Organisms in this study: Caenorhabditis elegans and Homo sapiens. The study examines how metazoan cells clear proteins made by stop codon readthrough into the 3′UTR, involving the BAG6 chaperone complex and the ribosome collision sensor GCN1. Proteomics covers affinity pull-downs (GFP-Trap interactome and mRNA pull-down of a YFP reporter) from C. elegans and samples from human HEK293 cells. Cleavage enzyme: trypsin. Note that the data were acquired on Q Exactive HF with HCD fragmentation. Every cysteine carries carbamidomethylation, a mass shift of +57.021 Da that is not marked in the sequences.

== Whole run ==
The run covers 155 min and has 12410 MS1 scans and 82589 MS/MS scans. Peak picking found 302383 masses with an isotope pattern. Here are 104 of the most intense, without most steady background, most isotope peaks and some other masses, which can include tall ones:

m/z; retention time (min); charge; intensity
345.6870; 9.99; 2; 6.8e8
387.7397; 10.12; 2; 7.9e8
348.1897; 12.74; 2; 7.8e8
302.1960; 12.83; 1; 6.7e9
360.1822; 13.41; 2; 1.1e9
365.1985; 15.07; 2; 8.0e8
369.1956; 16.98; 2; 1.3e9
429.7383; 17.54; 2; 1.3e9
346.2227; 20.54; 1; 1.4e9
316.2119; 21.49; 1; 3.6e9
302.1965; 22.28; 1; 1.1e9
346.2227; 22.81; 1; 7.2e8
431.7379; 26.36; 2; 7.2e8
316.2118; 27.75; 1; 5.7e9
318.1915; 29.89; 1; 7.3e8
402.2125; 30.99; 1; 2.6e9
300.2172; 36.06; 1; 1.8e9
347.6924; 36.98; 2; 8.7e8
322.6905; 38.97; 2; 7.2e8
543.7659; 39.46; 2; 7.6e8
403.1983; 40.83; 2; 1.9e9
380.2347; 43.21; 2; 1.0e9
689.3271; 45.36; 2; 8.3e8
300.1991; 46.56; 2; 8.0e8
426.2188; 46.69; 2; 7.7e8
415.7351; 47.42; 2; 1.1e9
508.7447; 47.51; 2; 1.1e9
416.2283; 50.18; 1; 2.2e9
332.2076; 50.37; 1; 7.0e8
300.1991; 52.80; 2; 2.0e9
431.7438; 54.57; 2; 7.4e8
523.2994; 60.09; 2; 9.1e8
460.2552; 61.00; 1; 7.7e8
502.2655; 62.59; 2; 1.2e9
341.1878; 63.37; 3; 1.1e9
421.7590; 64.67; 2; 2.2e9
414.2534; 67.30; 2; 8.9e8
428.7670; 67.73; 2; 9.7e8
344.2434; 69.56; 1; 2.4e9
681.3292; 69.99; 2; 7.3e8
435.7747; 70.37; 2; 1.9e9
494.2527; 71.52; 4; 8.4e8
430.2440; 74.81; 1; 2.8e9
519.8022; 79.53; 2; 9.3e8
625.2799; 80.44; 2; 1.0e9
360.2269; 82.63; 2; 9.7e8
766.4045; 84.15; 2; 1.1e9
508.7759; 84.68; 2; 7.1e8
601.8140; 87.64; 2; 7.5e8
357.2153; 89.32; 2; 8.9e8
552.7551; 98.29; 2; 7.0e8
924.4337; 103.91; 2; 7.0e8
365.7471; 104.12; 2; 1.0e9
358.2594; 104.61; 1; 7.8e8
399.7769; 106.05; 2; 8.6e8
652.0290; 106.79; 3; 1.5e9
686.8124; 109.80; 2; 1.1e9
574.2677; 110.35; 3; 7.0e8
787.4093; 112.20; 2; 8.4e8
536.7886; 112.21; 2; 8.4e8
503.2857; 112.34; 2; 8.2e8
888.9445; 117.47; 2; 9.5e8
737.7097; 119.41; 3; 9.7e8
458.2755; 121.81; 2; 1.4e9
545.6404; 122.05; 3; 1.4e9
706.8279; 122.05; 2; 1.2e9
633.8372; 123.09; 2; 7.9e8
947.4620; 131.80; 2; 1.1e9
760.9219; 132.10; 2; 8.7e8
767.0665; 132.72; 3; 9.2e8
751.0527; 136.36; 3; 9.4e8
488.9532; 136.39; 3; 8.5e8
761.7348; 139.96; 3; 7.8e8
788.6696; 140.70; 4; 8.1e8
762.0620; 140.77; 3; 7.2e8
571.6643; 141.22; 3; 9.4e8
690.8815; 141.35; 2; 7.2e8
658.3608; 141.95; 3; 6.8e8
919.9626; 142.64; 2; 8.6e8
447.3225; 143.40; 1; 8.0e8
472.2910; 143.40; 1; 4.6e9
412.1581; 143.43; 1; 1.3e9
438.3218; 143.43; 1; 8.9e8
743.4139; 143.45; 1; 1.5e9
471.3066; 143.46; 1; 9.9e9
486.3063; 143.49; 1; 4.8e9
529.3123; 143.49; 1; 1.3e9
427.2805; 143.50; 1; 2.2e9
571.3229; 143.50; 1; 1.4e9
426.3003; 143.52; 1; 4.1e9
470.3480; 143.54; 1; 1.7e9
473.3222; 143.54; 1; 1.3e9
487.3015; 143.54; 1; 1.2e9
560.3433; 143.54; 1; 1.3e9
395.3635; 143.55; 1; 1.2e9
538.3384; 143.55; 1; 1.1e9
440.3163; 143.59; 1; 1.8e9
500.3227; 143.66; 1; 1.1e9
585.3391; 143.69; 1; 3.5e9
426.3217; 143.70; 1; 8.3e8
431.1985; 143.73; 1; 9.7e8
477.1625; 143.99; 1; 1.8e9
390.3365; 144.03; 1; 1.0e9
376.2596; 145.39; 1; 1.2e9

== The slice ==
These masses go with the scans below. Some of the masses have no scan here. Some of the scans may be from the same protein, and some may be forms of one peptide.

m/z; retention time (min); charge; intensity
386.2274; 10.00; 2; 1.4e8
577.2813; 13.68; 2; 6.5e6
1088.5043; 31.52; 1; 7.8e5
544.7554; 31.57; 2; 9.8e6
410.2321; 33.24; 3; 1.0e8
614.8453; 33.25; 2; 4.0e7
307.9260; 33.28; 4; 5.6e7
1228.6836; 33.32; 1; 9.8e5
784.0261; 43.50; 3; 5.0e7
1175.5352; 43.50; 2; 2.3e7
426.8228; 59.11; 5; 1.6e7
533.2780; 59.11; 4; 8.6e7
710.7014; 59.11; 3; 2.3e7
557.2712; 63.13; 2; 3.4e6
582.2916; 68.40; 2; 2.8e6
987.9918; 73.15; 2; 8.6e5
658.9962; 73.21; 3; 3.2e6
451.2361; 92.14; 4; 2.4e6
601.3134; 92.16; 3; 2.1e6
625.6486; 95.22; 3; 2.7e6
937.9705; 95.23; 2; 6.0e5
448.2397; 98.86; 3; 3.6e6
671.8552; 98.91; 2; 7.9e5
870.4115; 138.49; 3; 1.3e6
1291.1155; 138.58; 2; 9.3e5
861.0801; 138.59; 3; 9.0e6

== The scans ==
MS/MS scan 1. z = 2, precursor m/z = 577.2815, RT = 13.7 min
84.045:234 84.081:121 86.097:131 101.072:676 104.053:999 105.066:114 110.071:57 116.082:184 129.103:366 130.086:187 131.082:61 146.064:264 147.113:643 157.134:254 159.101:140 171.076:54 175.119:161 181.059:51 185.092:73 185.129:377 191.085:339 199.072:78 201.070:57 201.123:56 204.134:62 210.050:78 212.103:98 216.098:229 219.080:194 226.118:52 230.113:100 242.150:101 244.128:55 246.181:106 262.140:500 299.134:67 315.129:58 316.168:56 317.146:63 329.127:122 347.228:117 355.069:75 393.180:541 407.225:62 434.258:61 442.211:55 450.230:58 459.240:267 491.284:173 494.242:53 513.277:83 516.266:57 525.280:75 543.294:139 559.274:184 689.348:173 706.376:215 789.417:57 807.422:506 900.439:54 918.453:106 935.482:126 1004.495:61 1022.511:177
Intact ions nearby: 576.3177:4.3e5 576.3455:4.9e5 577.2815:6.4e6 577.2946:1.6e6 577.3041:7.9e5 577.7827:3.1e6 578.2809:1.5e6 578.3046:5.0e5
Candidates:
* MSQTQSGSTVK, very high
Annotation: 104.053 is imm(M) | 101.072 is imm(Q) | 147.113 is y1 | 807.422 is y8 | 129.103 is y1-H2O | 191.085 is a2 | 459.240 is y9-H2O++ | 84.045 is imm(Q-NH3) | 216.098 is SQ internal | 706.376 is y7 | 219.080 is b2 | 130.086 is y1-NH3 | 1022.511 is y10 | 491.284 is y5 | 689.348 is y7-NH3 | 935.482 is y9 | 329.127 is b3-H2O | 84.081 is imm(K-NH3) | 347.228 is y3 | 246.181 is y2 | 918.453 is y9-NH3 | 230.113 is QT internal | 212.103 is QT-H2O internal | 299.134 is SQT-H2O internal | 317.146 is SQT internal | 1004.495 is y10-H2O | 434.258 is y4 | 789.417 is y8-H2O | 201.070 is b2-H2O | 201.123 is TV internal

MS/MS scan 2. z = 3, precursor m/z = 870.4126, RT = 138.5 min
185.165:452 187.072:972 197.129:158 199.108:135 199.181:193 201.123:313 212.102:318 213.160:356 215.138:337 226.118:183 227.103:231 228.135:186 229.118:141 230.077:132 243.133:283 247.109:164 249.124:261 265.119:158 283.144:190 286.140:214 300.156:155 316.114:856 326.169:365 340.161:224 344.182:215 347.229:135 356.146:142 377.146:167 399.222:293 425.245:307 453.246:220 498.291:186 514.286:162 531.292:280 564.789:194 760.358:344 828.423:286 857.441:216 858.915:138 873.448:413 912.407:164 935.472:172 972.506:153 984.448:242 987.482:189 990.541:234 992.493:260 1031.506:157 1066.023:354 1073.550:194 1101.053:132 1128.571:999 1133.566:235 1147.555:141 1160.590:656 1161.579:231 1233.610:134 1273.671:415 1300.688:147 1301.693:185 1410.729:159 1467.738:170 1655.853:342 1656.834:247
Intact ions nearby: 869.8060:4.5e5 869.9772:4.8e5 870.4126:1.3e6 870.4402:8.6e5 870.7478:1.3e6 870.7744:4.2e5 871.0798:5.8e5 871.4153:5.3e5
Candidates:
* DAEYFDNVSTGHLSTVLNDNLER, very high
Annotation: 187.072 is b2 | 316.114 is b3 | 1160.590 is y10 | 1273.671 is y11 | 873.448 is y7 | 1066.023 is y19++ | 760.358 is y6 | 1655.853 is y15 | 828.423 is y15++ | 531.292 is y4 | 992.493 is y18++ | 1073.550 is y9 | 1467.738 is y13 | 377.146 is FDN internal | 1410.729 is y12 | 972.506 is y8 | 1147.555 is y20++

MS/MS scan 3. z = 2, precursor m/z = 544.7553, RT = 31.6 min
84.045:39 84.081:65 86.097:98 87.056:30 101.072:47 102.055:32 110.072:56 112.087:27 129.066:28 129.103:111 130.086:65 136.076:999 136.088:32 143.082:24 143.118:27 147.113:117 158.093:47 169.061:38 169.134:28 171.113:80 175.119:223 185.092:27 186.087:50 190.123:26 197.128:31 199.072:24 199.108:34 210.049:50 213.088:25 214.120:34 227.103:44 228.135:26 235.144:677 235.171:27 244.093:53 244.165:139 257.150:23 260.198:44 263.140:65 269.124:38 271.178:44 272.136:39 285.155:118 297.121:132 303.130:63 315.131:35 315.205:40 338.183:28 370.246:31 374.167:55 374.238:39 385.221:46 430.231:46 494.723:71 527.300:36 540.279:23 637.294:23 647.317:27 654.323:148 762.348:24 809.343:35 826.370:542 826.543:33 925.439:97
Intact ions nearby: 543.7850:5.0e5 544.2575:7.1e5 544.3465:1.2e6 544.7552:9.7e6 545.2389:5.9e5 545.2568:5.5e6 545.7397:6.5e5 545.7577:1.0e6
Candidates:
* YVGDNTTYR, very high
Annotation: 136.076 is imm(Y) | 235.144 is a2 | 826.370 is y7 | 175.119 is y1 | 654.323 is y5 | 925.439 is y8 | 263.140 is b2 | 158.093 is y1-NH3 | 809.343 is y7-NH3 | 87.056 is imm(N) | 338.183 is y2 | 112.087 is imm(R-NH3) | 637.294 is y5-NH3 | 540.279 is y4

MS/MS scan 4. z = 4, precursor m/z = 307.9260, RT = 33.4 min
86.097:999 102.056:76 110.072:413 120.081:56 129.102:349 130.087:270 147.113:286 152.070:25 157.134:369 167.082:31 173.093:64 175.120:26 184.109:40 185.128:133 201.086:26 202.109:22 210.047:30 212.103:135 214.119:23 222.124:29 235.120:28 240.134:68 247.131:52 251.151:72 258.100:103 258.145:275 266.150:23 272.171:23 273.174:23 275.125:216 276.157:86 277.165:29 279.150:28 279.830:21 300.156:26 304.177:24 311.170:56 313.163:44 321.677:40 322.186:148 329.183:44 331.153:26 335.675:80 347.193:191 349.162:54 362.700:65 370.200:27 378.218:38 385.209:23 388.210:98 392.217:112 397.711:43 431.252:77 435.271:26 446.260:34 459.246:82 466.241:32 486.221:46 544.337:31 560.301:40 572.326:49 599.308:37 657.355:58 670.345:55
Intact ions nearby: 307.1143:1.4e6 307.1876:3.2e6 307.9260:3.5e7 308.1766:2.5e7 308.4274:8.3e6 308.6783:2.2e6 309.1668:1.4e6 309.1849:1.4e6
Candidates:
* IAIHHPNVAEK, very high
Annotation: 86.097 is imm(L/I) | 110.072 is imm(H) | 157.134 is a2 | 129.102 is y1-H2O | 147.113 is y1 | 258.145 is y2-H2O | 130.087 is y1-NH3 | 275.125 is HH internal | 347.193 is y3 | 322.186 is AIH internal | 212.103 is PN internal | 185.128 is b2 | 392.217 is b7++ | 388.210 is IHH internal | 276.157 is y2 | 459.246 is AIHH internal | 102.056 is imm(E) | 251.151 is IH internal | 173.093 is AE-CO internal | 657.355 is y6 | 311.170 is PNV internal | 349.162 is HPN internal | 247.131 is HH-CO internal | 572.326 is b5 | 486.221 is HHPN internal | 329.183 is y6++ | 397.711 is y7++ | 184.109 is PN-CO internal | 560.301 is y5 | 446.260 is y4 | 466.241 is y8++ | 544.337 is a5 | 235.120 is HP internal | 300.156 is VAE internal | 201.086 is AE internal | 435.271 is b4 | 214.119 is NV internal

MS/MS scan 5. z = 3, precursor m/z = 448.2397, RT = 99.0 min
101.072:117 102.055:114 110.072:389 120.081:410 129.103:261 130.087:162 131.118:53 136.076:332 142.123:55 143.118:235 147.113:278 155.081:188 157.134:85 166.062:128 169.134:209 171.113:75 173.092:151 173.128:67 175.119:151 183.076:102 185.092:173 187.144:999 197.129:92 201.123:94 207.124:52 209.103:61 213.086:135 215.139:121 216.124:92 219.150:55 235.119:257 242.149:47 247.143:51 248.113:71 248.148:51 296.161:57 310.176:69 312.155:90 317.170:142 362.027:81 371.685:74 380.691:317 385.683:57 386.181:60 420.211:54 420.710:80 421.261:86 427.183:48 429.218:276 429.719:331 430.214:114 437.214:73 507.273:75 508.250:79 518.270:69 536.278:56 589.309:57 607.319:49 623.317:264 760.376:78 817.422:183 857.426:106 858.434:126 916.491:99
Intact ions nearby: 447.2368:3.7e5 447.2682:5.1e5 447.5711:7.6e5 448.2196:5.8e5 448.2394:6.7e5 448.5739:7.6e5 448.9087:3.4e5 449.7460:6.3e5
Candidates:
* TIDPVDLAHAYK, very high
Annotation: 187.144 is a2 | 110.072 is imm(H) | 136.076 is imm(Y) | 147.113 is y1 | 129.103 is y1-H2O | 817.422 is y7 | 130.087 is y1-NH3 | 215.139 is b2 | 916.491 is y8 | 197.129 is b2-H2O | 312.155 is b3-H2O | 507.273 is y9++ | 437.214 is DLAH internal | 310.176 is y2 | 518.270 is y4 | 589.309 is y5 | 427.183 is DPVD internal

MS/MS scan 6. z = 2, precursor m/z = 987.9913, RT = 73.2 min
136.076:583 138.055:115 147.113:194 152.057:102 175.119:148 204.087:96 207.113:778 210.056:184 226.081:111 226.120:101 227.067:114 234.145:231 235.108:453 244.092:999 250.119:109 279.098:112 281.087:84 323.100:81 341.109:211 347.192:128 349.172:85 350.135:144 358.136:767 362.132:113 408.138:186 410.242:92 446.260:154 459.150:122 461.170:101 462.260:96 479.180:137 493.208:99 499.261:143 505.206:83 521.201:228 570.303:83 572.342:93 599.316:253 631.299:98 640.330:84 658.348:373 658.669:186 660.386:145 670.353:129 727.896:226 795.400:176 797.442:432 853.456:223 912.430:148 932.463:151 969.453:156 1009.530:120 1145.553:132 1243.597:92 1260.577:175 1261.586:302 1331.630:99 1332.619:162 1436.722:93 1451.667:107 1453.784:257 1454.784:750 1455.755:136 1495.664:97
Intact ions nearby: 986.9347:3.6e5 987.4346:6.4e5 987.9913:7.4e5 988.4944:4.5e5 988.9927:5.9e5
Compared with scan 4, this peptide measures about 746.29 Da heavier. Shared peaks include scan 4's y1, y3 and y4.
Candidates:
* DQNYPGAIAIHHPN(+0.98)VAEK, very high
Annotation: 244.092 is b2 | 358.136 is b3 | 1454.784 is y14 | 136.076 is imm(Y) | 658.348 is y6 | 521.201 is b4 | 727.896 is y14++ | 341.109 is b3-NH3 | 147.113 is y1 | 795.400 is y7 | 446.260 is y4 | 932.463 is y8 | 912.430 is b9-H2O | 670.353 is y13-H2O++ | 347.192 is y3 | 227.067 is b2-NH3 | 226.081 is b2-H2O | 226.120 is PGA internal | 493.208 is a4 | 410.242 is PGAIA internal | 640.330 is y6-H2O

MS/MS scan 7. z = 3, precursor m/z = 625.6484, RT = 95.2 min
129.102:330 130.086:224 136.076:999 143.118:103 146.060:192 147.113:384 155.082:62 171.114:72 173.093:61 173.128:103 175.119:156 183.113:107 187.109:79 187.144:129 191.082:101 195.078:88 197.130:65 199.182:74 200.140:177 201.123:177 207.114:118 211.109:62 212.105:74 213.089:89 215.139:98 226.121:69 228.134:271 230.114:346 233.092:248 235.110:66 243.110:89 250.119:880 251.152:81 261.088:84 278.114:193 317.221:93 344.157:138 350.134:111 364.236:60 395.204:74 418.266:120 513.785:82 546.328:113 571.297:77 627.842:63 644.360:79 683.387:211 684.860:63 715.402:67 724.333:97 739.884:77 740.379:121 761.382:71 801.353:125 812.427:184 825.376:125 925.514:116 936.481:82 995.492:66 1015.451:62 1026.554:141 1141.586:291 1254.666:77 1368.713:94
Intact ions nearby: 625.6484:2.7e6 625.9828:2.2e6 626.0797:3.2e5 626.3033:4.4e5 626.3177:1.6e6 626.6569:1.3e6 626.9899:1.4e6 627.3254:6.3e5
Candidates:
* NYTQNIDTLEHQTGIK, very high
Annotation: 136.076 is imm(Y) | 250.119 is a2 | 147.113 is y1 | 230.114 is TQ internal | 129.102 is y1-H2O | 1141.586 is y10 | 228.134 is NI internal | 130.086 is y1-NH3 | 683.387 is y6 | 278.114 is b2 | 812.427 is y7 | 201.123 is y4-NH3++ | 200.140 is NI-CO internal | 1026.554 is y9 | 344.157 is TQN internal | 187.144 is TL-CO internal | 740.379 is y13-NH3++ | 418.266 is y4 | 925.514 is y8 | 546.328 is y5 | 143.118 is GI-CO internal | 215.139 is TL internal | 1368.713 is y12 | 317.221 is y3 | 243.110 is QN internal | 261.088 is b2-NH3 | 513.785 is y9++ | 739.884 is y13-H2O++ | 571.297 is y10++ | 1254.666 is y11 | 212.105 is TQ-H2O internal | 171.114 is GI internal | 197.130 is TL-H2O internal | 627.842 is y11++ | 684.860 is y12++

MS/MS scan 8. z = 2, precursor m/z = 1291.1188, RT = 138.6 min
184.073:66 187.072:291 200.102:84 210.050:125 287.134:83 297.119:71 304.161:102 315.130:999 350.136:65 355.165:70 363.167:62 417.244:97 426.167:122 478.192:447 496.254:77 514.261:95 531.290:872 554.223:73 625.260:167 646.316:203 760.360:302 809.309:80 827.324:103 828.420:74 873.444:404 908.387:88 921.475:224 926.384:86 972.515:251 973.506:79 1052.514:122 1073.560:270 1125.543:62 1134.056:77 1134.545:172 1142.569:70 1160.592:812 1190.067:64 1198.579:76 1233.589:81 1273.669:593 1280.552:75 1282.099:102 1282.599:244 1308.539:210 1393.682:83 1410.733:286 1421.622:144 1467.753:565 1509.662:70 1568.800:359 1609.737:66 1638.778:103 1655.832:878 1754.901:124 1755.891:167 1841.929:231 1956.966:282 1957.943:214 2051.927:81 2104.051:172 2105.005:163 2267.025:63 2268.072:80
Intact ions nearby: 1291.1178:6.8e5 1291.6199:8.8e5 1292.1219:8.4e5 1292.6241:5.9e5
Candidates:
* DAQYFDSVSTGHLSTVLNDNLER, very high
Annotation: 315.130 is b3 | 1655.832 is y15 | 531.290 is y4 | 1160.592 is y10 | 1273.669 is y11 | 1467.753 is y13 | 478.192 is b4 | 873.444 is y7 | 1568.800 is y14 | 760.360 is y6 | 187.072 is b2 | 1410.733 is y12 | 1956.966 is y18 | 1073.560 is y9 | 972.515 is y8 | 1282.599 is precursor-NH3++ | 1841.929 is y17 | 921.475 is y17++ | 1308.539 is b12 | 646.316 is y5 | 2104.051 is y19 | 1755.891 is y16 isotope | 625.260 is b5 | 1421.622 is b13 | 1754.901 is y16 | 1052.514 is y19++ | 426.167 is YFD internal | 827.324 is b7 | 1638.778 is y15-NH3 | 304.161 is y2 | 1282.099 is precursor-H2O++ | 417.244 is y3 | 514.261 is y4-NH3 | 908.387 is b8-H2O | 926.384 is b8 | 200.102 is AQ internal | 287.134 is a3 | 1393.682 is y12-NH3 | 1233.589 is y22++ | 809.309 is b7-H2O | 1134.056 is y20++ | 1280.552 is a12 | 828.420 is y15++ | 554.223 is QYFD internal | 297.119 is b3-H2O | 1142.569 is y10-H2O | 1609.737 is b15 | 350.136 is FDS internal | 363.167 is AQY internal | 1125.543 is y20-NH3++

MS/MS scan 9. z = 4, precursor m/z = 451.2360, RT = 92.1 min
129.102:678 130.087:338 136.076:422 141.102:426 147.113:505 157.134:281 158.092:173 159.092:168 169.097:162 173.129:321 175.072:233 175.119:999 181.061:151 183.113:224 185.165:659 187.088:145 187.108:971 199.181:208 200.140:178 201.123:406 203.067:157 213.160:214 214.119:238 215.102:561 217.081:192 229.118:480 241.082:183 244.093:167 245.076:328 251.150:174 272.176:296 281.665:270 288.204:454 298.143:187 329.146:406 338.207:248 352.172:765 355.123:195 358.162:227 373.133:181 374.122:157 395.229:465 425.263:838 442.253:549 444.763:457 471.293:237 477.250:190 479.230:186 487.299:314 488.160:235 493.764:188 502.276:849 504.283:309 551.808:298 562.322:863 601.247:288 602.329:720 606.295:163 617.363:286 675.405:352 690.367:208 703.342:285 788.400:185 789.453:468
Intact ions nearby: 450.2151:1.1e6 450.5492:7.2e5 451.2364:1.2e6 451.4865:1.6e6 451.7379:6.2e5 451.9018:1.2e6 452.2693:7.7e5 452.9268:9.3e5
Candidates:
* IDEENVVDVNLHHLR, very high
Annotation: 175.119 is y1 | 562.322 is y4 | 502.276 is y8++ | 425.263 is y3 | 229.118 is b2 | 789.453 is y6 | 395.229 is y6++ | 444.763 is y7++ | 288.204 is y2 | 201.123 is a2 | 329.146 is DVN internal | 675.405 is y5 | 551.808 is y9++ | 601.247 is b5 | 281.665 is y4++ | 338.207 is y5++ | 488.160 is DEEN internal | 358.162 is b3 | 493.764 is y8-NH3++ | 158.092 is y1-NH3 | 374.122 is DEE internal

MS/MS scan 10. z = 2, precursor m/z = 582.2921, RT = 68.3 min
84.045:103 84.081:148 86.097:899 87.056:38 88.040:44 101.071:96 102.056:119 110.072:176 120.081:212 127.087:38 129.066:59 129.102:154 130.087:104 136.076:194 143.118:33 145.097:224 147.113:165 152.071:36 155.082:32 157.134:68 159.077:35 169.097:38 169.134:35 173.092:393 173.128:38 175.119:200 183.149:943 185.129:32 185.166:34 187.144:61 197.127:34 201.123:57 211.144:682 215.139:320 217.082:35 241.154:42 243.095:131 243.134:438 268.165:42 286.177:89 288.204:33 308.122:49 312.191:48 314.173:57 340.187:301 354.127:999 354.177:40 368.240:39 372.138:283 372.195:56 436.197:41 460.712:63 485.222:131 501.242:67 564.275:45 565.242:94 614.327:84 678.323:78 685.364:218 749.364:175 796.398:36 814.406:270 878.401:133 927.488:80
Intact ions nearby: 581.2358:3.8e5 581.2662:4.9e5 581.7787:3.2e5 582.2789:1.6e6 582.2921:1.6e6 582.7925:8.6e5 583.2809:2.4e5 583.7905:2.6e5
Candidates:
* TAIEALENM(+15.99)R, very high
Annotation: 86.097 is imm(L/I) | 173.092 is b2 | 814.406 is y7-CH4SO | 145.097 is a2 | 685.364 is y6-CH4SO | 175.119 is y1 | 749.364 is y6 | 878.401 is y7 | 102.056 is imm(E) | 84.045 is imm(E-H2O) | 565.242 is y4 | 286.177 is b3 | 614.327 is y5-CH4SO | 927.488 is y8-CH4SO | 678.323 is y5 | 501.242 is y4-CH4SO | 314.173 is AIE internal | 268.165 is b3-H2O | 436.197 is y3 | 87.056 is imm(N) | 155.082 is b2-H2O

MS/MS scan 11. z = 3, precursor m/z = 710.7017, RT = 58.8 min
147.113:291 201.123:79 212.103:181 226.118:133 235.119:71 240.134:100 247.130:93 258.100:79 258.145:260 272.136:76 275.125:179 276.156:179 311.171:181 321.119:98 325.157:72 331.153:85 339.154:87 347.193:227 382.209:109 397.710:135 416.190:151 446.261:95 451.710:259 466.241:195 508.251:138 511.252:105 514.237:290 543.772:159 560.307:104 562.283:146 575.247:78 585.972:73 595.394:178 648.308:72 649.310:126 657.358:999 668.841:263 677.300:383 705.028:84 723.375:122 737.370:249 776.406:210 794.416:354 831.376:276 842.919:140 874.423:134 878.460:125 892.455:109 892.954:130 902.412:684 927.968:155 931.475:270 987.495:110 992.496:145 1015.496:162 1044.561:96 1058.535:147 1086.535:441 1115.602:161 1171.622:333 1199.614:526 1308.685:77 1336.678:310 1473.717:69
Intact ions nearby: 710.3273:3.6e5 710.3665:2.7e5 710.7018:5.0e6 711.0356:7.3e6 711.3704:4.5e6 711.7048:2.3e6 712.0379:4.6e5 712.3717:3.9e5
Compared with scan 4, the neutral mass is about 901.41 Da heavier. Recurring here: that scan's y1, y2, y3, y4, y5, y6, y7++ and y8++. Moved by the same mass, divided by the ion's charge: scan 4's b2 to 1086.535 (b10 here), b4 to 1336.678 (b12 here), b7++ to 842.919 (b15++ here).
Candidates:
* RDQNYPGAIAIHHPNVAEK, very high
Annotation: 657.358 is y6 | 902.412 is b8 | 1199.614 is b11 | 1086.535 is b10 | 677.300 is b5 | 794.416 is y7 | 1171.622 is a11 | 1336.678 is b12 | 147.113 is y1 | 514.237 is b4 | 831.376 is b7 | 931.475 is y8 | 668.841 is b12++ | 258.145 is y2-H2O | 451.710 is b8++ | 737.370 is b13++ | 347.193 is y3 | 776.406 is y7-H2O | 466.241 is y8++ | 212.103 is PN internal | 311.171 is PNV internal | 275.125 is HH internal | 276.156 is y2 | 1015.496 is b9 | 1115.602 is y10 | 543.772 is b10++ | 927.968 is b17++ | 416.190 is b7++ | 1058.535 is a10 | 992.496 is b18++ | 842.919 is b15++ | 508.251 is b9++ | 397.710 is y7++ | 874.423 is a8 | 226.118 is PGA internal | 892.954 is b16++ isotope | 649.310 is a5 | 987.495 is y18++ | 892.455 is b16++ | 382.209 is PNVA internal | 511.252 is PNVAE internal | 560.307 is y5 | 1044.561 is y9 | 446.261 is y4 | 247.130 is HH-CO internal | 339.154 is b5++ | 705.028 is precursor-NH3+++ | 1308.685 is a12 | 272.136 is b2 | 235.119 is HP internal

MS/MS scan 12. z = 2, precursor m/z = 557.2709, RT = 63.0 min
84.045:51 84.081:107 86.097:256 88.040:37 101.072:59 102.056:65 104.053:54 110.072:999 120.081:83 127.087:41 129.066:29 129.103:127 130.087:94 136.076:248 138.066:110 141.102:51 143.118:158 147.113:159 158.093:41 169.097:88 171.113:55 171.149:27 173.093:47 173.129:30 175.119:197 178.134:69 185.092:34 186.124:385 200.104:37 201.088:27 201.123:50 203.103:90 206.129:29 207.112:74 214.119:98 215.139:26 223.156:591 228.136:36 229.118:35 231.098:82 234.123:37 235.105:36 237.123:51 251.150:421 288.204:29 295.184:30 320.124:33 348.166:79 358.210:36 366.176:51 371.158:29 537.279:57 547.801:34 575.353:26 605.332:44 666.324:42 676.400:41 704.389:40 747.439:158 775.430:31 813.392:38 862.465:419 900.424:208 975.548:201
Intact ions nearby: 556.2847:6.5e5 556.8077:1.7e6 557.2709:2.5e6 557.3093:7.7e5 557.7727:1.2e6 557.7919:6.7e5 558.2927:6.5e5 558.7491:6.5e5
Candidates:
* NVSFEYAQR, very high
Annotation: 186.124 is a2 | 136.076 is imm(Y) | 900.424 is y7 | 175.119 is y1 | 214.119 is b2 | 120.081 is imm(F) | 102.056 is imm(E) | 101.072 is imm(Q) | 537.279 is y4 | 84.045 is imm(E-H2O) | 666.324 is y5 | 158.093 is y1-NH3 | 813.392 is y6

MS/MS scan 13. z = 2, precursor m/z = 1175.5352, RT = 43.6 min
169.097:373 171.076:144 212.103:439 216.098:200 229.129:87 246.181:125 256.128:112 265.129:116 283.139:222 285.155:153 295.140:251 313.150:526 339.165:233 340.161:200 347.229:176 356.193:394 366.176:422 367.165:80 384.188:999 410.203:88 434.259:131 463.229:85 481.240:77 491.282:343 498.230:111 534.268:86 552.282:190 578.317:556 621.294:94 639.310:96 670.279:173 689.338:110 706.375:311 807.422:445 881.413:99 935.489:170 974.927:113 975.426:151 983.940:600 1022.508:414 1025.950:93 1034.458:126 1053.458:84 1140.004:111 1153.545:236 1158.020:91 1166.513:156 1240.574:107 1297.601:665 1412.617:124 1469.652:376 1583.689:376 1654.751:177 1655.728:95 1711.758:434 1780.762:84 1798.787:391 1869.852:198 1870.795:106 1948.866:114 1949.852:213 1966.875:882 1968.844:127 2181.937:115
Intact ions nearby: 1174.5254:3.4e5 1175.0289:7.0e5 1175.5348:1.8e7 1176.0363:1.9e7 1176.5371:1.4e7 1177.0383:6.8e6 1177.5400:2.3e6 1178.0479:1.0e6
Against scan 1, this peptide measures about 1196.51 Da heavier. Shared peaks include that scan's y2, y3, y4, y5, y7, y8, y9 and y10.
Candidates:
* APNTPASGANGDGSMSQTQSGSTVK, very high
Annotation: 384.188 is b4 | 1966.875 is y21 | 1297.601 is y13 | 983.940 is y21++ | 578.317 is y6 | 313.150 is PNT internal | 807.422 is y8 | 212.103 is PN internal | 1711.758 is y18 | 366.176 is b4-H2O | 1022.508 is y10 | 356.193 is a4 | 1798.787 is y19 | 1583.689 is y16 | 1469.652 is y15 | 169.097 is b2 | 491.282 is y5 | 706.375 is y7 | 295.140 is PNT-H2O internal | 1153.545 is y11 | 283.139 is b3 | 1949.852 is y21-NH3 | 216.098 is NT internal | 1869.852 is y20 | 552.282 is b6 | 1654.751 is y17 | 347.229 is y3 | 935.489 is y9 | 1166.513 is precursor-H2O++ | 975.426 is y21-NH3++ | 434.259 is y4 | 1034.458 is y22++ | 246.181 is y2 | 1412.617 is y14 | 265.129 is b3-H2O | 2181.937 is y23 | 1948.866 is y21-H2O | 974.927 is y21-H2O++ | 256.128 is PAS internal | 1140.004 is y24++ | 498.230 is PASGAN internal | 689.338 is y7-NH3 | 1240.574 is y12 | 881.413 is b10 | 639.310 is b7 | 621.294 is b7-H2O | 1025.950 is y22-NH3++ | 410.203 is PNTP internal | 534.268 is b6-H2O | 463.229 is b5-H2O | 1053.458 is b12 | 1780.762 is y19-H2O | 367.165 is b4-NH3 | 481.240 is b5

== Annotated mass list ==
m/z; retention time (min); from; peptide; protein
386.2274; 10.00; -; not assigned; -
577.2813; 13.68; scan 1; MSQTQSGSTVK; Protease 1 (P15636) of Achromobacter lyticus, a contaminant
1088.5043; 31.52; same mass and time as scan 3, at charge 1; YVGDNTTYR; pgp-6
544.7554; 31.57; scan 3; YVGDNTTYR; pgp-6
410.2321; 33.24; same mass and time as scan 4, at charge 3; IAIHHPNVAEK; Protease 1 (P15636) of Achromobacter lyticus, a contaminant
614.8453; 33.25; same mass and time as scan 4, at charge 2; IAIHHPNVAEK; Protease 1 (P15636) of Achromobacter lyticus, a contaminant
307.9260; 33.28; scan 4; IAIHHPNVAEK; Protease 1 (P15636) of Achromobacter lyticus, a contaminant
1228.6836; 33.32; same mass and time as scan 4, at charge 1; IAIHHPNVAEK; Protease 1 (P15636) of Achromobacter lyticus, a contaminant
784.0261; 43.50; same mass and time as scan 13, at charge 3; APNTPASGANGDGSMSQTQSGSTVK; Protease 1 (P15636) of Achromobacter lyticus, a contaminant
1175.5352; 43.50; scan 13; APNTPASGANGDGSMSQTQSGSTVK; Protease 1 (P15636) of Achromobacter lyticus, a contaminant
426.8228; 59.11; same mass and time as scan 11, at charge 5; RDQNYPGAIAIHHPNVAEK; Protease 1 (P15636) of Achromobacter lyticus, a contaminant
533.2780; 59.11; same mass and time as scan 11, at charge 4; RDQNYPGAIAIHHPNVAEK; Protease 1 (P15636) of Achromobacter lyticus, a contaminant
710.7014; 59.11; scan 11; RDQNYPGAIAIHHPNVAEK; Protease 1 (P15636) of Achromobacter lyticus, a contaminant
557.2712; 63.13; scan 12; NVSFEYAQR; a variant or close relative of pgp-6
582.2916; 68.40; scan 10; TAIEALENM(+15.99)R; a variant or close relative of pgp-6
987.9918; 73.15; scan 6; DQNYPGAIAIHHPN(+0.98)VAEK; Protease 1 (P15636) of Achromobacter lyticus, a contaminant
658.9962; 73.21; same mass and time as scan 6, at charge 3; DQNYPGAIAIHHPN(+0.98)VAEK; Protease 1 (P15636) of Achromobacter lyticus, a contaminant
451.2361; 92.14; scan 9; IDEENVVDVNLHHLR; a variant or close relative of pgp-6
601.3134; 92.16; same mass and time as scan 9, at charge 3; IDEENVVDVNLHHLR; a variant or close relative of pgp-6
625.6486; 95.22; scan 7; NYTQNIDTLEHQTGIK; sir-2.1
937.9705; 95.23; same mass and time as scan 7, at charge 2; NYTQNIDTLEHQTGIK; sir-2.1
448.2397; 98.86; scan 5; TIDPVDLAHAYK; a variant or close relative of pgp-6
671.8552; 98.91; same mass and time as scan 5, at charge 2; TIDPVDLAHAYK; a variant or close relative of pgp-6
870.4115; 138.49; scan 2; DAEYFDNVSTGHLSTVLNDNLER; a variant or close relative of pgp-6
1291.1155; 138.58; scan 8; DAQYFDSVSTGHLSTVLNDNLER; pgp-6
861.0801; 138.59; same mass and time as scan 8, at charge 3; DAQYFDSVSTGHLSTVLNDNLER; pgp-6

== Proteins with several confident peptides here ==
- Scans 1, 4, 6, 11 and 13: 5 peptides of Protease 1 (P15636, Achromobacter lyticus), a common contaminant. These scans cover residues 287-311 and 342-360 of its 653 residues.
- Scans 2, 3, 5, 8, 9, 10 and 12: 7 peptides of p-GlycoProtein related (pgp-6, Q22656) or of its close relatives.